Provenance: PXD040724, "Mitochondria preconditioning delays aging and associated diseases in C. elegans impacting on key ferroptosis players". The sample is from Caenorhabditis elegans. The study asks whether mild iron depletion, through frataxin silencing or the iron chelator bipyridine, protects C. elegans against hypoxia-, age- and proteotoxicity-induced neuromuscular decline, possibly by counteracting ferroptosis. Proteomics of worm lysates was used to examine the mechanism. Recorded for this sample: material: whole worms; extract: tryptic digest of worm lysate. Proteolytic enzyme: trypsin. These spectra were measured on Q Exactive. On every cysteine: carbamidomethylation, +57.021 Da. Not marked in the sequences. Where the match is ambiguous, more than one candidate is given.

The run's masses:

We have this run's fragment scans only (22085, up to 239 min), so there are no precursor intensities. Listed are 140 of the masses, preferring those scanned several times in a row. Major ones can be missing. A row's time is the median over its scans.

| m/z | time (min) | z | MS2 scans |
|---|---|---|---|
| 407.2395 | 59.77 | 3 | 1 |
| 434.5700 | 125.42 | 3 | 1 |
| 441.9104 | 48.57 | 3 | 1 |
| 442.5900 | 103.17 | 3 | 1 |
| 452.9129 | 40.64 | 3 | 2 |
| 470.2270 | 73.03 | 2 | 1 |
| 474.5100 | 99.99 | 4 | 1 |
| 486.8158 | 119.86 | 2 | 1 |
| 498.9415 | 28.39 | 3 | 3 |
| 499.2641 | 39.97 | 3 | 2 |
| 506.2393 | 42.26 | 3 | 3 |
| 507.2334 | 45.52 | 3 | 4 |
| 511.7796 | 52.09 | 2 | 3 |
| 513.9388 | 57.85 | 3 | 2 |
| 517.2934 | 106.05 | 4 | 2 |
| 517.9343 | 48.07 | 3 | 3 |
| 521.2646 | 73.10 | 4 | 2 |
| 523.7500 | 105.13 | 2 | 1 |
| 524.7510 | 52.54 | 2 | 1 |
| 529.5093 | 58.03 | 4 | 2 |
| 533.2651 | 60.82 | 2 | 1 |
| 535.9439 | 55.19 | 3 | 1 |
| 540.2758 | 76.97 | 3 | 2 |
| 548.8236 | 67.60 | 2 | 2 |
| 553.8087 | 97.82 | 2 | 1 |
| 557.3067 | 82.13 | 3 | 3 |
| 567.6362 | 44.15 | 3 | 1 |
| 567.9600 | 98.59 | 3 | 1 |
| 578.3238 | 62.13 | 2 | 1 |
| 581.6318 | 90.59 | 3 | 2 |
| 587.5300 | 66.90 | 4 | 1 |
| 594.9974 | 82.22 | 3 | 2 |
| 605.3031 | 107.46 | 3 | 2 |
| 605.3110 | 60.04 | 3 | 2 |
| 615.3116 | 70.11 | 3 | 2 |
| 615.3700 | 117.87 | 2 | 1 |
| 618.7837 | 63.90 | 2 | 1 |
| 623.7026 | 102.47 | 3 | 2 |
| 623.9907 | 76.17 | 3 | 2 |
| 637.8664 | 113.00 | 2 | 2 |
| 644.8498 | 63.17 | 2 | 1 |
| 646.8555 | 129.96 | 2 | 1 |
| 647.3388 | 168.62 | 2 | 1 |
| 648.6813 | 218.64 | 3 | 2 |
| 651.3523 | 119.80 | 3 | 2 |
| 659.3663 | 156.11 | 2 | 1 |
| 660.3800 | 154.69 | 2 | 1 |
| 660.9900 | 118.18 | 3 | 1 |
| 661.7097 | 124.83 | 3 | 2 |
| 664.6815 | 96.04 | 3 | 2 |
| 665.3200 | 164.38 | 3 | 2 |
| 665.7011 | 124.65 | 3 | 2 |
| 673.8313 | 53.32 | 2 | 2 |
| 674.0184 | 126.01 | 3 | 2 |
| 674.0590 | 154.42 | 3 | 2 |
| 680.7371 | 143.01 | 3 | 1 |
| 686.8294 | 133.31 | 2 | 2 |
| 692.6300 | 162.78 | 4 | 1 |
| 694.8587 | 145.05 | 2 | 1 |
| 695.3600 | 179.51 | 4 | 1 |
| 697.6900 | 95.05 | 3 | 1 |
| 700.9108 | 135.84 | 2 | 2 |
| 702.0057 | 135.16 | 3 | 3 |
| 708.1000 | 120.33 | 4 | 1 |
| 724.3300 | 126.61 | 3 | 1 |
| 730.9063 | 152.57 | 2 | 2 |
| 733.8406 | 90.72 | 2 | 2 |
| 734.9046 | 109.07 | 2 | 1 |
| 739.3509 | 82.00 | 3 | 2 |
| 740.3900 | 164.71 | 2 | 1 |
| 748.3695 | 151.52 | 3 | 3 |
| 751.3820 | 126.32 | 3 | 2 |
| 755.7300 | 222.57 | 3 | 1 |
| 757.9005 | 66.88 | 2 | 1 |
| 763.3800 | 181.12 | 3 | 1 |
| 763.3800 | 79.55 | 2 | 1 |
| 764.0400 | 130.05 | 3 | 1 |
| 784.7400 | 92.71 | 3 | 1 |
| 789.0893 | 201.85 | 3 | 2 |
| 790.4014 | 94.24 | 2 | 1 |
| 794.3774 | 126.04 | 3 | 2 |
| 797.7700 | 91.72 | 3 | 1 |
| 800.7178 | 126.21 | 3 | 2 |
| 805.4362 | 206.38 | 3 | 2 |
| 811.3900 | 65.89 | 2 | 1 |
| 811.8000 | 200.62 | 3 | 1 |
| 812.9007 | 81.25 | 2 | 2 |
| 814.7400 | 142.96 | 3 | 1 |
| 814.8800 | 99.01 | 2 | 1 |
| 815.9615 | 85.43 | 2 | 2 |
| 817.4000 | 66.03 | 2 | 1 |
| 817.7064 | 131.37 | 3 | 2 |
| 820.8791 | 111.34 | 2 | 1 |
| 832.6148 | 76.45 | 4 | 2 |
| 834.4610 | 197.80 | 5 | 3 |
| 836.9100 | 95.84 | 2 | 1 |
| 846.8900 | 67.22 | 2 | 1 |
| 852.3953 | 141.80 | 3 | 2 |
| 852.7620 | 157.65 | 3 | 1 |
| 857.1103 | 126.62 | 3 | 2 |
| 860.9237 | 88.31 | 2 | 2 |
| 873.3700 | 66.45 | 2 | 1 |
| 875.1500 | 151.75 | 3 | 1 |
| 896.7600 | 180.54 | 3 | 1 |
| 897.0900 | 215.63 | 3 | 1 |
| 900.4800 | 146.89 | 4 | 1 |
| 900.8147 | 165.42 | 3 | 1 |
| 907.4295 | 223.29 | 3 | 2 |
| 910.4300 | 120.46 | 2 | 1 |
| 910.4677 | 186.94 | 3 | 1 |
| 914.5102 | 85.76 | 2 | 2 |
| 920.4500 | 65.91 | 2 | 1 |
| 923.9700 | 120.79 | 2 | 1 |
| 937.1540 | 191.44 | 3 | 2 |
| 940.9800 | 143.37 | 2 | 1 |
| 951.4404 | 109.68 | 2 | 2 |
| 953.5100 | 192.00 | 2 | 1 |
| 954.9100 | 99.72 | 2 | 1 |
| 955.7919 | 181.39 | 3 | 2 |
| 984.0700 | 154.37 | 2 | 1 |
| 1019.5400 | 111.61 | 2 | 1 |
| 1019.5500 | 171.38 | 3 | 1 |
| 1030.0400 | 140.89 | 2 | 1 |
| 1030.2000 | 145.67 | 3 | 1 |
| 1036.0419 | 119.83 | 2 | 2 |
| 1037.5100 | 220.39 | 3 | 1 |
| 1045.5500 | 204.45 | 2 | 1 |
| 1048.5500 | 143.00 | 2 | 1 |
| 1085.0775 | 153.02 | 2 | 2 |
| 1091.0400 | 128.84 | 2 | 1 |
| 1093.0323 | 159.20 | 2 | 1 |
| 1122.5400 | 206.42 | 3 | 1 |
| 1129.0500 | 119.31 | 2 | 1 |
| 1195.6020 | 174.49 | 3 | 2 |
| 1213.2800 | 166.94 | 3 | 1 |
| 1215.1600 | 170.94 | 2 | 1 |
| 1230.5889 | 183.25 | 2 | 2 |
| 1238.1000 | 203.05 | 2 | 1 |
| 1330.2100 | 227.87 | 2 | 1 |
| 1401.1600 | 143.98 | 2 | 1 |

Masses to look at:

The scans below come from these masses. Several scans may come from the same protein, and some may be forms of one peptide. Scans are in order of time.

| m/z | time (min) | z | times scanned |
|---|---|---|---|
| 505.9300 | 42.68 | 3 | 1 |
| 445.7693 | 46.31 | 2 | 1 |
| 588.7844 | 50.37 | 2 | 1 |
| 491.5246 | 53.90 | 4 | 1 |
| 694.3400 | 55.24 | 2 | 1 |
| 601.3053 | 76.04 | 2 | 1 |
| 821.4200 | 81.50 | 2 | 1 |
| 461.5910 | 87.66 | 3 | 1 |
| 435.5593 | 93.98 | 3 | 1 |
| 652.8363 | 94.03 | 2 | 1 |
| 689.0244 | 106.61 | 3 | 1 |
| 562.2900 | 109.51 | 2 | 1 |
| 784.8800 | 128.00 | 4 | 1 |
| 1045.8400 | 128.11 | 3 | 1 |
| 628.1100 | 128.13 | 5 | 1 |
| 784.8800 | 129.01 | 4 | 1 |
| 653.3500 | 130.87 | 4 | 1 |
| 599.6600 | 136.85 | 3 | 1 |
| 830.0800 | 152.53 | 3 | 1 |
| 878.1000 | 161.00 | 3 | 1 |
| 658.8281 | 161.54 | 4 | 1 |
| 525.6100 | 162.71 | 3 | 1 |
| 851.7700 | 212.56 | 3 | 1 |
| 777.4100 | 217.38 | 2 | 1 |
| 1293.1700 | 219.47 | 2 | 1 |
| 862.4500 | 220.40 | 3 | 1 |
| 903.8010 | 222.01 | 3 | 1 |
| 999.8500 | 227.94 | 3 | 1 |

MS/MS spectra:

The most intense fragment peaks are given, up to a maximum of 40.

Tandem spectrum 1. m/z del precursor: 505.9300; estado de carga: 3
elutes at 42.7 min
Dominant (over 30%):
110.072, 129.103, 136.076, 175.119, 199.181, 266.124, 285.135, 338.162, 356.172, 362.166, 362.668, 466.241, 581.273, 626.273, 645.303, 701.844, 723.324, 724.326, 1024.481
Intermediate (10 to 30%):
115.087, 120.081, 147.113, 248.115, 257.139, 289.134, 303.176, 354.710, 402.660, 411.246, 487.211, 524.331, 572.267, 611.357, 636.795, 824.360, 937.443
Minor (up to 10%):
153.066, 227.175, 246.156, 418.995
Top candidate: IIGAHSIEEMCKK
How sure: high, 99%
From: 6-phosphogluconate dehydrogenase, decarboxylating (T25B9.9, Q17761)
Peak assignments: 199.181 -> a2, 645.303 -> y11++, 110.072 -> H immonium, 129.103 -> y1-H2O, 701.844 -> y12++, 581.273 -> y9++, 1024.481 -> y8, 266.124 -> internal GAH, 572.267 -> y9-H2O++, 937.443 -> y7, 636.795 -> y11-NH3++, 147.113 -> y1, 824.360 -> y6, 227.175 -> b2
Likely interfering peptide: HFAMSTNPCYQR, charge 3, m/z 504.56; its peaks: 175.119 -> y1, 285.135 -> b2, 303.176 -> y2, 356.172 -> b3, 466.241 -> y3, 487.211 -> b4, 626.273 -> y4, 723.324 -> y5

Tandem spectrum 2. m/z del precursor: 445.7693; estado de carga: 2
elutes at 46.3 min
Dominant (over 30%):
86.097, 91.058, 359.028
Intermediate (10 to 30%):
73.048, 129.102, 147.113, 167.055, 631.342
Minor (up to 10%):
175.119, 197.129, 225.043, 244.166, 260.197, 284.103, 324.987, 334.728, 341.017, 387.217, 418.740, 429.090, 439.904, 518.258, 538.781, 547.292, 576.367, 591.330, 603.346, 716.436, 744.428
Top candidate: RVMMLIK
How sure: low, 60%
From: 6-phosphogluconate dehydrogenase, decarboxylating (T25B9.9, Q17761), if the peptide is right
Peak assignments: 86.097 -> L/I immonium, 129.102 -> y1-H2O, 147.113 -> y1, 631.342 -> b5, 518.258 -> b4, 716.436 -> a6, 744.428 -> b6, 260.197 -> y2, 603.346 -> a5, 387.217 -> b3

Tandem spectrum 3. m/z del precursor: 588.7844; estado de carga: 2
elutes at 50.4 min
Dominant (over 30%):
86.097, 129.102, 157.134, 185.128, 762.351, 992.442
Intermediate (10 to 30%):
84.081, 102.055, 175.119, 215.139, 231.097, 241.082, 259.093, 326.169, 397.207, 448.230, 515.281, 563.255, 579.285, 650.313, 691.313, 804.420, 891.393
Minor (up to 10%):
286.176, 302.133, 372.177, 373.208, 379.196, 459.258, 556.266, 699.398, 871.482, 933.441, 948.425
Top candidate: AITEAQDSWR
How sure: high, 99%
From: 6-phosphogluconate dehydrogenase, decarboxylating (T25B9.9, Q17761)
Peak assignments: 157.134 -> a2, 86.097 -> L/I immonium, 762.351 -> y6, 992.442 -> y8, 185.128 -> b2, 215.139 -> internal IT, 231.097 -> internal TE, 175.119 -> y1, 102.055 -> E immonium, 563.255 -> y4, 448.230 -> y3, 691.313 -> y5, 397.207 -> b4-H2O, 891.393 -> y7, 286.176 -> b3, 302.133 -> internal TEA

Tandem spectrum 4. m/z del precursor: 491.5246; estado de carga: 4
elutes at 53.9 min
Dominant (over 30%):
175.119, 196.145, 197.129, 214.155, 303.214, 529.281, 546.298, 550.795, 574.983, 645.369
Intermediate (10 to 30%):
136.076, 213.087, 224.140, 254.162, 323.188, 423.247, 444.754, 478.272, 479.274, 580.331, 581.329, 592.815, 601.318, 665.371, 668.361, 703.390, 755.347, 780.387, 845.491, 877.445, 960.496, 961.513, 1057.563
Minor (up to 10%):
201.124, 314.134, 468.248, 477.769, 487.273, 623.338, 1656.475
Top candidate: QLPRPQVSPDTVVQDKR
How sure: fairly high, 90%
From: 6-phosphogluconate dehydrogenase, decarboxylating (T25B9.9, Q17761)
Peak assignments: 303.214 -> y2, 645.369 -> y5, 546.298 -> y4, 529.281 -> y9++, 550.795 -> b10-H2O++, 175.119 -> y1, 214.155 -> a2, 665.371 -> internal PRPQVS, 601.318 -> b11-H2O++, 323.188 -> y5++, 703.390 -> b6-NH3, 845.491 -> y7, 224.140 -> b2-H2O, 423.247 -> y7++, 479.274 -> internal PRPQ, 444.754 -> b8-H2O++, 478.272 -> b4-NH3, 213.087 -> internal PD, 960.496 -> y8, 254.162 -> internal PR, 1057.563 -> y9, 201.124 -> internal TV, 314.134 -> internal PDT, 487.273 -> parent-NH3++++

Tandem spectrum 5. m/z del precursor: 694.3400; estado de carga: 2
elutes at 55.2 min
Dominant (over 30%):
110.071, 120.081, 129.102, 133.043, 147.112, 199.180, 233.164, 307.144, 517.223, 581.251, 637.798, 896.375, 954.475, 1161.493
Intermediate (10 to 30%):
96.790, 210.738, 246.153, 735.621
Relative to scan 1, this peptide measures about 128.10 Da lighter. Shared peaks include scan 1's y1. Moved by the same mass, divided by the ion's charge: scan 1's y8 to 896.375 (y7 here), y9++ to 517.223 (y8++ here), y11++ to 581.251 (y10++ here), y12++ to 637.798 (y11++ here).
Top candidate: IIGAHSIEEMCK
How sure: high, 99%
From: 6-phosphogluconate dehydrogenase, decarboxylating (T25B9.9, Q17761)
Peak assignments: 307.144 -> y2, 1161.493 -> y10, 199.180 -> a2, 129.102 -> y1-H2O, 517.223 -> y8++, 581.251 -> y10++, 110.071 -> H immonium, 896.375 -> y7, 637.798 -> y11++, 133.043 -> C(cam) immonium, 147.112 -> y1

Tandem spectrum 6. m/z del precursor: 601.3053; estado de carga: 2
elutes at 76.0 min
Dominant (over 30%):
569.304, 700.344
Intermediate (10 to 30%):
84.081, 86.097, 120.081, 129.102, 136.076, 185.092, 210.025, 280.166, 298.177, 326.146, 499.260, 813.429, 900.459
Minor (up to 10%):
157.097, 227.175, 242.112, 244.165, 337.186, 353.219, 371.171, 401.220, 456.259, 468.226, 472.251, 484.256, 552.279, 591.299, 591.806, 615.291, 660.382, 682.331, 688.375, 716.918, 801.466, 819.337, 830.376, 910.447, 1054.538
Top candidate: FGPSLMPGGNPK
How sure: high, 99%
From: 6-phosphogluconate dehydrogenase, decarboxylating (T25B9.9, Q17761)
Peak assignments: 569.304 -> y6, 700.344 -> y7, 86.097 -> L/I immonium, 129.102 -> y1-H2O, 120.081 -> F immonium, 499.260 -> y10++, 298.177 -> internal PSL, 326.146 -> internal PGGN, 813.429 -> y8, 900.459 -> y9, 185.092 -> internal PS, 280.166 -> internal PSL-H2O, 84.081 -> K-NH3 immonium, 244.165 -> y2, 157.097 -> internal PS-CO, 371.171 -> b4-H2O, 484.256 -> b5-H2O, 242.112 -> internal GPS, 472.251 -> y5, 552.279 -> y6-NH3, 615.291 -> b6-H2O, 1054.538 -> y11

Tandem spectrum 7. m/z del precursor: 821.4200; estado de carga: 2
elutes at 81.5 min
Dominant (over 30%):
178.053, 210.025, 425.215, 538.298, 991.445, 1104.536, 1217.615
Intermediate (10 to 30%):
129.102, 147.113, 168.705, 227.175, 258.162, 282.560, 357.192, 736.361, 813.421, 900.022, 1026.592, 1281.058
Top candidate: STVHLIDLNNMEQK
How sure: fairly high, 90%
From: tRNA (guanine-N(7)-)-methyltransferase non-catalytic subunit (wdr-4, Q23232)
Peak assignments: 1104.536 -> y9, 538.298 -> b5, 991.445 -> y8, 425.215 -> b4, 1217.615 -> y10, 129.102 -> y1-H2O, 147.113 -> y1

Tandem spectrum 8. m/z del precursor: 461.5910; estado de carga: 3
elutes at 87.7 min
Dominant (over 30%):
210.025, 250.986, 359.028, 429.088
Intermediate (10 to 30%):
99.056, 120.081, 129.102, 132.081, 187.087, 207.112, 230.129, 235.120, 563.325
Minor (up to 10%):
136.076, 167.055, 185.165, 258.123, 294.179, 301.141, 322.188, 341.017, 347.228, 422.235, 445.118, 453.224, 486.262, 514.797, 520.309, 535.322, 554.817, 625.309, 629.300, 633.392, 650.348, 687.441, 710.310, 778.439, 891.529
Top candidate: AWPHLKDIFQK
How sure: high, 98%
From: 6-phosphogluconate dehydrogenase, decarboxylating (T25B9.9, Q17761)
Peak assignments: 120.081 -> F immonium, 563.325 -> y9++, 230.129 -> a2, 129.102 -> y1-H2O, 514.797 -> y8++, 258.123 -> b2, 891.529 -> y7, 778.439 -> y6, 535.322 -> y4, 650.348 -> y5, 422.235 -> y3

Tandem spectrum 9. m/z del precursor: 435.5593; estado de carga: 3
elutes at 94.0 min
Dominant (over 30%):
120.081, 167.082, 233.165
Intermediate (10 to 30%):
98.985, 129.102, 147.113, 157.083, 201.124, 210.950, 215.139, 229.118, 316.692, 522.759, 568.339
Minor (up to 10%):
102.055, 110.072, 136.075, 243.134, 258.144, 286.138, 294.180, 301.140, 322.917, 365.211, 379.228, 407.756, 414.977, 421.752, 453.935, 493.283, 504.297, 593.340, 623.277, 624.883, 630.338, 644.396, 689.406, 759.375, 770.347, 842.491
Top candidate: FLGDIEHAFQK
How sure: high, 99%
From: 6-phosphogluconate dehydrogenase, decarboxylating (T25B9.9, Q17761)
Peak assignments: 120.081 -> F immonium, 233.165 -> a2, 129.102 -> y1-H2O, 522.759 -> y9++, 147.113 -> y1, 215.139 -> internal IE-CO, 229.118 -> internal DI, 201.124 -> internal DI-CO, 110.072 -> H immonium, 286.138 -> internal LGD, 630.338 -> y5, 102.055 -> E immonium, 493.283 -> y4, 759.375 -> y6, 258.144 -> y2-NH3, 243.134 -> internal IE

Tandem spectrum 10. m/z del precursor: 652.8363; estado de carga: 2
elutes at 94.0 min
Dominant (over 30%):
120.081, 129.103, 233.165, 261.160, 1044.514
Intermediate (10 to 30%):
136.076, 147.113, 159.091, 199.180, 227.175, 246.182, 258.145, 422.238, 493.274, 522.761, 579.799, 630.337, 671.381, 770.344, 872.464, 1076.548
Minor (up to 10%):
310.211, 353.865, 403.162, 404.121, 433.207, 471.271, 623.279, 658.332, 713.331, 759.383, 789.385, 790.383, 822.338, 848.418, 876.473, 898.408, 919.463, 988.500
The same neutral mass as scan 9, at another charge and at about the same time. The peaks in common include scan 9's y1, y4, y5, y6 and y9++.
Top candidate: FLGDIEHAFQK
How sure: high, 99%
From: 6-phosphogluconate dehydrogenase, decarboxylating (T25B9.9, Q17761)
Peak assignments: 120.081 -> F immonium, 233.165 -> a2, 1044.514 -> y9, 129.103 -> y1-H2O, 261.160 -> b2, 147.113 -> y1, 522.761 -> y9++, 630.337 -> y5, 258.145 -> y2-NH3, 872.464 -> y7, 422.238 -> y3, 493.274 -> y4, 759.383 -> y6, 433.207 -> b4

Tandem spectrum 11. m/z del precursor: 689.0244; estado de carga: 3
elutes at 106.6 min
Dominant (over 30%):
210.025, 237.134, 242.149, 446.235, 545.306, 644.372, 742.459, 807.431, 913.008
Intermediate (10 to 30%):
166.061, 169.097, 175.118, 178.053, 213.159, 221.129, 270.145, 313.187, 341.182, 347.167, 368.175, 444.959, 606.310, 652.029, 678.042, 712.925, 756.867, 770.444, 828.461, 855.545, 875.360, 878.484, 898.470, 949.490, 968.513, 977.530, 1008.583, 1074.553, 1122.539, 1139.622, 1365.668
Top candidate: APTAIVFDKEDAYVVVGDR
How sure: high, 99%
From: tRNA (guanine-N(7)-)-methyltransferase non-catalytic subunit (wdr-4, Q23232)
Peak assignments: 545.306 -> y5, 644.372 -> y6, 807.431 -> y7, 242.149 -> a3, 446.235 -> y4, 878.484 -> y8, 175.118 -> y1, 347.167 -> y3, 1122.539 -> y10, 898.470 -> y16++, 756.867 -> y13++, 270.145 -> b3, 1365.668 -> y12, 341.182 -> b4, 169.097 -> b2
Likely interfering peptide: IQAVDDRYIHLQLVNIR, charge 3, m/z 689.39; its peaks: 313.187 -> b3, 742.459 -> y6, 855.545 -> y7, 1074.553 -> b9

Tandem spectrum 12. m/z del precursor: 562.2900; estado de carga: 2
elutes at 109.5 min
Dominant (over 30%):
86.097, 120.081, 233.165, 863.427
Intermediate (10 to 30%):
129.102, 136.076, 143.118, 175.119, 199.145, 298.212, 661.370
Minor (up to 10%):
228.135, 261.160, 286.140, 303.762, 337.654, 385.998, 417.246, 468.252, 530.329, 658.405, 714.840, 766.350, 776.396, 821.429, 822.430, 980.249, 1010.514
Top candidate: IFSDMLLER
How sure: fairly high, 90%
From: RanBD1 domain-containing protein (ran-5, Q21961)
Peak assignments: 86.097 -> L/I immonium, 120.081 -> F immonium, 233.165 -> a2, 863.427 -> y7, 175.119 -> y1, 661.370 -> y5, 261.160 -> b2, 530.329 -> y4, 776.396 -> y6, 417.246 -> y3

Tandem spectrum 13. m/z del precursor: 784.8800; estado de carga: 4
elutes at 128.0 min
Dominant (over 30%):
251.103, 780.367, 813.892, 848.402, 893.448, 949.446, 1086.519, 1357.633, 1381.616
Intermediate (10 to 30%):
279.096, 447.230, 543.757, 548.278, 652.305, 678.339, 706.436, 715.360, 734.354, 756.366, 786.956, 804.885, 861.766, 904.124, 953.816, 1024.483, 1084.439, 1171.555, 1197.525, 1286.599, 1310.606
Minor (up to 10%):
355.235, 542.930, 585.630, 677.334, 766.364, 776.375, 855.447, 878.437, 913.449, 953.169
Top candidate: DYFGAHTYELLAKPGTWVHTNWTGTGGR at M+1
How sure: fairly high, 90%
From: 6-phosphogluconate dehydrogenase, decarboxylating (T25B9.9, Q17761)
Peak assignments: 813.892 -> y15++, 780.367 -> parent-NH3++++, 1086.519 -> y10, 251.103 -> a2, 848.402 -> y8, 949.446 -> y9, 1310.606 -> b11, 1197.525 -> b10, 804.885 -> y15-H2O++, 904.124 -> y25+++, 447.230 -> y5, 1084.439 -> b9, 756.366 -> y14-H2O++, 279.096 -> b2, 543.757 -> y10++, 548.278 -> y6, 734.354 -> y7, 678.339 -> y25++++, 677.334 -> y12-H2O++, 542.930 -> y15+++, 913.449 -> y17++, 585.630 -> y16+++

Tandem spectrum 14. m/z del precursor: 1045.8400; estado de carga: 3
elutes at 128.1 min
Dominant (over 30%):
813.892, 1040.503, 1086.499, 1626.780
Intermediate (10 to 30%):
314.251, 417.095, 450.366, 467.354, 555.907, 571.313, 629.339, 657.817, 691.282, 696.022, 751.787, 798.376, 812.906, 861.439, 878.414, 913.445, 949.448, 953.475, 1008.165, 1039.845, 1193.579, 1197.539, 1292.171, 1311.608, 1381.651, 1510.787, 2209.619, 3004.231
Top candidate: DYFGAHTYELLAKPGTWVHTNWTGTGGR
How sure: fairly high, 90%
From: 6-phosphogluconate dehydrogenase, decarboxylating (T25B9.9, Q17761)
Peak assignments: 813.892 -> y15++, 1086.499 -> y10, 1626.780 -> y15, 1381.651 -> b12, 1197.539 -> b10, 949.448 -> y9, 913.445 -> y17++, 1039.845 -> parent-H2O+++, 691.282 -> b6

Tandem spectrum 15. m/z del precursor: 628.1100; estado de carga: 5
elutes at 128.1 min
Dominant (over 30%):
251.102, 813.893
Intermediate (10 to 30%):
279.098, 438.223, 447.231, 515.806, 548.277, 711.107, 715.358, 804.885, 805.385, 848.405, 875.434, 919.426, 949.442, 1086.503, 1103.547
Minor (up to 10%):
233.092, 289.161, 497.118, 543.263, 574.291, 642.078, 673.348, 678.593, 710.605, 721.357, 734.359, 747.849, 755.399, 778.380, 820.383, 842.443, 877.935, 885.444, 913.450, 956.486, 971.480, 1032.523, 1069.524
Top candidate: DYFGAHTYELLAKPGTWVHTNWTGTGGR at M+1
How sure: fairly high, 90%
From: 6-phosphogluconate dehydrogenase, decarboxylating (T25B9.9, Q17761)
Peak assignments: 251.102 -> a2, 813.893 -> y15++, 447.231 -> y5, 805.385 -> y15-NH3++, 279.098 -> b2, 949.442 -> y9, 804.885 -> y15-H2O++, 548.277 -> y6, 848.405 -> y8, 1086.503 -> y10, 734.359 -> y7, 877.935 -> y16++, 913.450 -> y17++, 289.161 -> y3

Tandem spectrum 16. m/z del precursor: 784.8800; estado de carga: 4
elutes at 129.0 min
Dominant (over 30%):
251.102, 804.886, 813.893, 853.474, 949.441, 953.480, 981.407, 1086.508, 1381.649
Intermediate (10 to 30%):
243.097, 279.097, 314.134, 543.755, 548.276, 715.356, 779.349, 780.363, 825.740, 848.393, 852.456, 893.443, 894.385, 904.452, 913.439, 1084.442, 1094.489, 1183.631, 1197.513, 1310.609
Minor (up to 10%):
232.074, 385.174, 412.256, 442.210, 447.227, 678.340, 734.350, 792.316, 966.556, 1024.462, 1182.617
Top candidate: DYFGAHTYELLAKPGTWVHTNWTGTGGR at M+1
How sure: fairly high, 90%
From: 6-phosphogluconate dehydrogenase, decarboxylating (T25B9.9, Q17761)
Peak assignments: 813.893 -> y15++, 1086.508 -> y10, 251.102 -> a2, 949.441 -> y9, 1381.649 -> b12, 804.886 -> y15-H2O++, 1197.513 -> b10, 780.363 -> parent-NH3++++, 848.393 -> y8, 1310.609 -> b11, 904.452 -> y17-H2O++, 1084.442 -> b9, 279.097 -> b2, 548.276 -> y6, 543.755 -> y10++, 734.350 -> y7, 678.340 -> y25++++, 792.316 -> b7, 447.227 -> y5

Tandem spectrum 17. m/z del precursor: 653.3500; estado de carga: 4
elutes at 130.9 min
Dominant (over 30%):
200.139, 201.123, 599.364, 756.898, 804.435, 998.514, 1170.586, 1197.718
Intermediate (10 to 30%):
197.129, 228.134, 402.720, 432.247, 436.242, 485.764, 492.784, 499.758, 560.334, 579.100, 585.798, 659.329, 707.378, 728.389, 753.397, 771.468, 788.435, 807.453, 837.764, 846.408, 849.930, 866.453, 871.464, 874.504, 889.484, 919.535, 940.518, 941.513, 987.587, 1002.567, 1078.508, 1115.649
Top candidate: unknown

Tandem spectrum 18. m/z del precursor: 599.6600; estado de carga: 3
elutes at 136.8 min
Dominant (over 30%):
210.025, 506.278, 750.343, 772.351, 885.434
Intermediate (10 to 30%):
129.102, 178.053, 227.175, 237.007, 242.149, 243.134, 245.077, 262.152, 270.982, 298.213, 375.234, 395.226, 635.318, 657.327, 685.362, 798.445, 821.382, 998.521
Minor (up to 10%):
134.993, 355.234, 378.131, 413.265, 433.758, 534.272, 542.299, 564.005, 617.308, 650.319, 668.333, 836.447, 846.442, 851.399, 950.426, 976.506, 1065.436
Top candidate: NKQLSNLLLDDFFTK at M+1
How sure: high, 99%
From: 6-phosphogluconate dehydrogenase, decarboxylating (T25B9.9, Q17761)
Peak assignments: 885.434 -> y7, 772.351 -> y6, 685.362 -> b6, 798.445 -> b7, 129.102 -> y1-H2O, 657.327 -> y5, 998.521 -> y8, 395.226 -> y3, 542.299 -> y4, 378.131 -> internal DDF, 668.333 -> b6-NH3

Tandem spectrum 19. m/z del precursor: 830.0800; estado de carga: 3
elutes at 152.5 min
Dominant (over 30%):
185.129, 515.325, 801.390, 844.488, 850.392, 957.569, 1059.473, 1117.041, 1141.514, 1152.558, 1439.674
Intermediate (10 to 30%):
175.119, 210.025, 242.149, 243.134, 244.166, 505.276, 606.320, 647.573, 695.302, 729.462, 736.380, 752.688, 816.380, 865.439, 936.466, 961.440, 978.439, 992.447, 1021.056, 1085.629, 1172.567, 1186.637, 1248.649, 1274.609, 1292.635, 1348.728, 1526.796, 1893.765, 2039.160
Top candidate: AIASDDLLHLAQVYQDETWTAK
How sure: fairly high, 90%
From: WD_REPEATS_REGION domain-containing protein (dyci-1, O45087)
Peak assignments: 185.129 -> b2, 1152.558 -> y20++, 850.392 -> y7, 1141.514 -> y9, 1439.674 -> y12, 1117.041 -> y19++, 936.466 -> b9, 978.439 -> y8, 606.320 -> y5, 1248.649 -> b12, 505.276 -> y4
Likely interfering peptide: STIPHYYLTSEIQLDTLLQVR, charge 3, m/z 830.78; its peaks: 175.119 -> y1, 729.462 -> y6, 844.488 -> y7, 957.569 -> y8, 1085.629 -> y9

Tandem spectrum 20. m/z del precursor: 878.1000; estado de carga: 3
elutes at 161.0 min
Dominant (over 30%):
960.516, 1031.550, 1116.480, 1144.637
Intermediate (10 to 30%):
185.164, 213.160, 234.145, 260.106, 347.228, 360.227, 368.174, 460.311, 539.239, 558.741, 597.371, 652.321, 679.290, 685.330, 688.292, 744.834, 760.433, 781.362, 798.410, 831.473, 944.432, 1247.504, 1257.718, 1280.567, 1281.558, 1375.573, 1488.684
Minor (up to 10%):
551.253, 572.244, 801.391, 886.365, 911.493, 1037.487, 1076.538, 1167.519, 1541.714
Top candidate: MVHNGIEYGDMQLIAEAYHLLSK
How sure: high, 99%
From: 6-phosphogluconate dehydrogenase, decarboxylating (T25B9.9, Q17761)
Peak assignments: 1031.550 -> y9, 1144.637 -> y10, 1116.480 -> b10, 960.516 -> y8, 831.473 -> y7, 1375.573 -> b12, 781.362 -> b7, 597.371 -> y5, 558.741 -> b10++, 1257.718 -> y11, 368.174 -> b3, 760.433 -> y6, 652.321 -> b6, 234.145 -> y2, 744.834 -> b13++, 688.292 -> b12++, 1247.504 -> b11, 944.432 -> b8, 460.311 -> y4, 539.239 -> b5, 260.106 -> internal MQ, 679.290 -> b12-H2O++, 347.228 -> y3

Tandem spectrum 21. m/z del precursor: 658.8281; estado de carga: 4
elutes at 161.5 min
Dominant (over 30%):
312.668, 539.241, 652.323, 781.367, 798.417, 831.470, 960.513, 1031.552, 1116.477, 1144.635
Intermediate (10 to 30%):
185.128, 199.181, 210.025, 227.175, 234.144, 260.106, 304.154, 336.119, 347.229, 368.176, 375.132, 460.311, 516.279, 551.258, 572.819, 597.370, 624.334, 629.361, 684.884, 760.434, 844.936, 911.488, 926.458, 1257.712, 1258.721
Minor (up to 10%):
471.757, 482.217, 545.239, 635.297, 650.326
Same neutral mass as scan 20, in a different charge state. The peaks in common include scan 20's y4, y5, y6, y7, y8, y9, y10 and y11.
Top candidate: MVHNGIEYGDMQLIAEAYHLLSK
How sure: high, 99%
From: 6-phosphogluconate dehydrogenase, decarboxylating (T25B9.9, Q17761)
Peak assignments: 1031.552 -> y9, 781.367 -> b7, 652.323 -> b6, 1144.635 -> y10, 960.513 -> y8, 831.470 -> y7, 539.241 -> b5, 1116.477 -> b10, 234.144 -> y2, 260.106 -> internal MQ, 516.279 -> y9++, 684.884 -> y12-NH3++, 597.370 -> y5, 844.936 -> y15++, 199.181 -> internal LI-CO, 572.819 -> y10++, 336.119 -> internal YGD, 629.361 -> y11++, 760.434 -> y6, 1258.721 -> y11 iso1, 1257.712 -> y11, 460.311 -> y4, 375.132 -> internal DMQ, 368.176 -> b3, 347.229 -> y3, 227.175 -> internal LI, 185.128 -> internal IA, 635.297 -> b6-NH3, 482.217 -> b4, 471.757 -> y8-H2O++

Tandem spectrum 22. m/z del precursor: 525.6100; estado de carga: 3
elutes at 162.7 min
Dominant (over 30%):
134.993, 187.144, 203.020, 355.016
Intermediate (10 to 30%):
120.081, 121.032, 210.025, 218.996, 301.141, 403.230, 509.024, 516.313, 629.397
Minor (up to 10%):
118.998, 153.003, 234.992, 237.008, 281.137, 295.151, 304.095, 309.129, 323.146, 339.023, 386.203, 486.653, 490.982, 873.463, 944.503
Top candidate: [Acetyl]-M[Oxidation]NLTALDELVELR
How sure: fairly high, 90%
From: G-protein coupled receptors family 1 profile domain-containing protein (C54D10.5, Q18828)
Peak assignments: 516.313 -> y4, 629.397 -> y5, 304.095 -> b2, 873.463 -> y7

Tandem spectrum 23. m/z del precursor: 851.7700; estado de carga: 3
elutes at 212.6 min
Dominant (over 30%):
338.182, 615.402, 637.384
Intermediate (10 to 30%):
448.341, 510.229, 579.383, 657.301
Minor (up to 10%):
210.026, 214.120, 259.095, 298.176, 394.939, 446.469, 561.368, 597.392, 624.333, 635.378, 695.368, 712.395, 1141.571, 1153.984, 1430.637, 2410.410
Top candidate: no reliable match

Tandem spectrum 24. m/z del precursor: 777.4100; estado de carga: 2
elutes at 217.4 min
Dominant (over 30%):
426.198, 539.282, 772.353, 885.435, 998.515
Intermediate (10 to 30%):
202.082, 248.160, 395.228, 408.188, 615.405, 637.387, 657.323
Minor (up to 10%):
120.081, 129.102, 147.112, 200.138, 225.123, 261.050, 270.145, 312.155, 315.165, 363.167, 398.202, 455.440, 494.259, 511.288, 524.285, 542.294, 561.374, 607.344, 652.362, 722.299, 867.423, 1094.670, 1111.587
Top candidate: QLSNLLLDDFFTK
How sure: high, 99%
From: 6-phosphogluconate dehydrogenase, decarboxylating (T25B9.9, Q17761)
Peak assignments: 539.282 -> b5-NH3, 885.435 -> y7, 998.515 -> y8, 426.198 -> b4-NH3, 772.353 -> y6, 202.082 -> internal SN, 657.323 -> y5, 248.160 -> y2, 395.228 -> y3, 1111.587 -> y9, 542.294 -> y4, 312.155 -> b3-NH3, 225.123 -> b2-NH3, 652.362 -> b6-NH3, 867.423 -> y7-H2O, 147.112 -> y1, 120.081 -> F immonium, 524.285 -> y4-H2O, 129.102 -> y1-H2O, 315.165 -> internal LSN

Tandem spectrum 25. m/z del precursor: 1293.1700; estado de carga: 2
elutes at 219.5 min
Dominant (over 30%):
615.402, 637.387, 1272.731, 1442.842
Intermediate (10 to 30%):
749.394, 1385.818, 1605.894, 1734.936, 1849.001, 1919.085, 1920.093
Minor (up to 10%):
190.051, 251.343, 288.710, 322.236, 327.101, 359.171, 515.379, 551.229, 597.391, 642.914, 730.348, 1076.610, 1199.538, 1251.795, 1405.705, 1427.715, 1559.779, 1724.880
Top candidate: WTCFAALEYGLPVTLIGEAVFAR at M+1
How sure: fairly high, 90%
From: 6-phosphogluconate dehydrogenase, decarboxylating (T25B9.9, Q17761)
Peak assignments: 1272.731 -> y12, 1442.842 -> y14, 1605.894 -> y15, 1734.936 -> y16, 749.394 -> y7, 1920.093 -> y18 iso1, 1385.818 -> y13, 1919.085 -> y18, 1199.538 -> b10, 1076.610 -> y10

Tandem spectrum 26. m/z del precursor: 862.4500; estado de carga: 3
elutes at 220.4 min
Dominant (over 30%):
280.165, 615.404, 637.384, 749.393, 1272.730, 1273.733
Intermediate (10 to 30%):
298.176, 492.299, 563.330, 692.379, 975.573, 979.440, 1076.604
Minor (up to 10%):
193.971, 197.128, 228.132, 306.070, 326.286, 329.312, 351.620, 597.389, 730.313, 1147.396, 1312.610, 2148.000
Top candidate: WTCFAALEYGLPVTLIGEAVFAR at M+1
How sure: fairly high, 90%
From: 6-phosphogluconate dehydrogenase, decarboxylating (T25B9.9, Q17761)
Peak assignments: 749.393 -> y7, 1273.733 -> y12 iso1, 1272.730 -> y12, 280.165 -> internal PVT-H2O, 1076.604 -> y10, 298.176 -> internal PVT, 979.440 -> b8, 692.379 -> y6, 563.330 -> y5, 975.573 -> y9, 492.299 -> y4, 1312.610 -> b11, 197.128 -> internal PV

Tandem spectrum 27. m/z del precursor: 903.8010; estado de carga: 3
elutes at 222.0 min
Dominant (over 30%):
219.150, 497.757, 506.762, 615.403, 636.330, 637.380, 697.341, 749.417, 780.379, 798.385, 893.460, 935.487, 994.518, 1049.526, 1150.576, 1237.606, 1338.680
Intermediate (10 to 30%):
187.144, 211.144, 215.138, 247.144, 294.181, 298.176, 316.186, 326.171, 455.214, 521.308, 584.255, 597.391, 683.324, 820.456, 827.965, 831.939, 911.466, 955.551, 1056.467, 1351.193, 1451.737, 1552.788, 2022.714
Top candidate: FVPIDEELTITLTSTNDAIDNLFK
How sure: high, 99%
From: tRNA (guanine-N(7)-)-methyltransferase non-catalytic subunit (wdr-4, Q23232)
Peak assignments: 219.150 -> a2, 697.341 -> internal PIDEEL, 749.417 -> y6, 1049.526 -> y9, 1237.606 -> y11, 636.330 -> y5, 1150.576 -> y10, 935.487 -> y8, 294.181 -> y2, 521.308 -> y4, 584.255 -> internal PIDEE, 820.456 -> y7, 247.144 -> b2, 455.214 -> internal PIDE, 326.171 -> internal PID, 187.144 -> internal LT-CO, 1552.788 -> y14, 1451.737 -> y13, 298.176 -> internal TIT-H2O, 215.138 -> internal LT, 211.144 -> internal PI, 316.186 -> internal TIT

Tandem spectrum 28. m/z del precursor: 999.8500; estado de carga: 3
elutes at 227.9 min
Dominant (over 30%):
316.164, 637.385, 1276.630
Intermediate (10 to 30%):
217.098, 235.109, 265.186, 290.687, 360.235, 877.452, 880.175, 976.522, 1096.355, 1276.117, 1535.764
Top candidate: FSVLNGSAIEMAGAISMILDVAFSPDGKR at M+1
How sure: very low, 30%
Close rivals: FSVLN[Deamidated]GSAIEMAGAISMILDVAFSPDGKR - very low, 25%
From: tRNA (guanine-N(7)-)-methyltransferase non-catalytic subunit (wdr-4, Q23232), if the peptide is right
Peak assignments (first sequence): 316.164 -> b3-H2O, 360.235 -> y3, 976.522 -> y9, 877.452 -> y8, 235.109 -> b2, 217.098 -> b2-H2O

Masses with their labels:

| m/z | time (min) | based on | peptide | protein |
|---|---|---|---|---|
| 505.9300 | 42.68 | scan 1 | IIGAHSIEEMCKK | T25B9.9 |
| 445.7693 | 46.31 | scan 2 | RVMMLIK (uncertain) | T25B9.9, if the peptide is right |
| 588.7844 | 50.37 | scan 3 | AITEAQDSWR | T25B9.9 |
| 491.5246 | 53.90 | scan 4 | QLPRPQVSPDTVVQDKR | T25B9.9 |
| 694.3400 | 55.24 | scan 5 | IIGAHSIEEMCK | T25B9.9 |
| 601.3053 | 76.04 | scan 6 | FGPSLMPGGNPK | T25B9.9 |
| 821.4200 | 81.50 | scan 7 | STVHLIDLNNMEQK | wdr-4 |
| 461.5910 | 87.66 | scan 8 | AWPHLKDIFQK | T25B9.9 |
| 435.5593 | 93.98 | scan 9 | FLGDIEHAFQK | T25B9.9 |
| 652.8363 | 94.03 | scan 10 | FLGDIEHAFQK | T25B9.9 |
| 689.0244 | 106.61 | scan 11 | APTAIVFDKEDAYVVVGDR | wdr-4 |
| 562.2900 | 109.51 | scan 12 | IFSDMLLER | ran-5 |
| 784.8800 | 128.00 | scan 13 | DYFGAHTYELLAKPGTWVHTNWTGTGGR at M+1 | T25B9.9 |
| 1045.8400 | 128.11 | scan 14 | DYFGAHTYELLAKPGTWVHTNWTGTGGR | T25B9.9 |
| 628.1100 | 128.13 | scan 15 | DYFGAHTYELLAKPGTWVHTNWTGTGGR at M+1 | T25B9.9 |
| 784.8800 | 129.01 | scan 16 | DYFGAHTYELLAKPGTWVHTNWTGTGGR at M+1 | T25B9.9 |
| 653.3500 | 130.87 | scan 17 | unlabelled | - |
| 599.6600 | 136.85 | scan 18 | NKQLSNLLLDDFFTK at M+1 | T25B9.9 |
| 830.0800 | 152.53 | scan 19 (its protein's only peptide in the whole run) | AIASDDLLHLAQVYQDETWTAK | dyci-1 (rests on one peptide) |
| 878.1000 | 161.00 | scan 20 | MVHNGIEYGDMQLIAEAYHLLSK | T25B9.9 |
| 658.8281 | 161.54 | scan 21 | MVHNGIEYGDMQLIAEAYHLLSK | T25B9.9 |
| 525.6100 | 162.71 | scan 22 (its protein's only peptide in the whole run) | [Acetyl]-M[Oxidation]NLTALDELVELR | C54D10.5 (rests on one peptide) |
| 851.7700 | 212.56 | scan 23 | unlabelled | - |
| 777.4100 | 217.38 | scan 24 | QLSNLLLDDFFTK | T25B9.9 |
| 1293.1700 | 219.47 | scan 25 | WTCFAALEYGLPVTLIGEAVFAR at M+1 | T25B9.9 |
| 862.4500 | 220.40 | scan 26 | WTCFAALEYGLPVTLIGEAVFAR at M+1 | T25B9.9 |
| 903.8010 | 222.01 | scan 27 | FVPIDEELTITLTSTNDAIDNLFK | wdr-4 |
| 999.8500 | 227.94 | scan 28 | FSVLNGSAIEMAGAISMILDVAFSPDGKR at M+1 (only a guess) | wdr-4, if the peptide is right |

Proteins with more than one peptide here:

- Scans 1, 3, 4, 5, 6, 8, 9, 10, 13, 14, 15, 16, 18, 20, 21, 24, 25 and 26: 12 peptides of 6-phosphogluconate dehydrogenase, decarboxylating (T25B9.9, Q17761). These scans cover residues 52-64, 137-159, 184-206, 265-287, 302-318, 373-408 and 449-476 of its 484 residues. Scan 2 may belong here too.
- Scans 7, 11 and 27: 3 peptides of tRNA (guanine-N(7)-)-methyltransferase non-catalytic subunit (wdr-4, Q23232). These scans cover residues 116-134 and 306-343 of its 388 residues. Scan 28 may belong here too.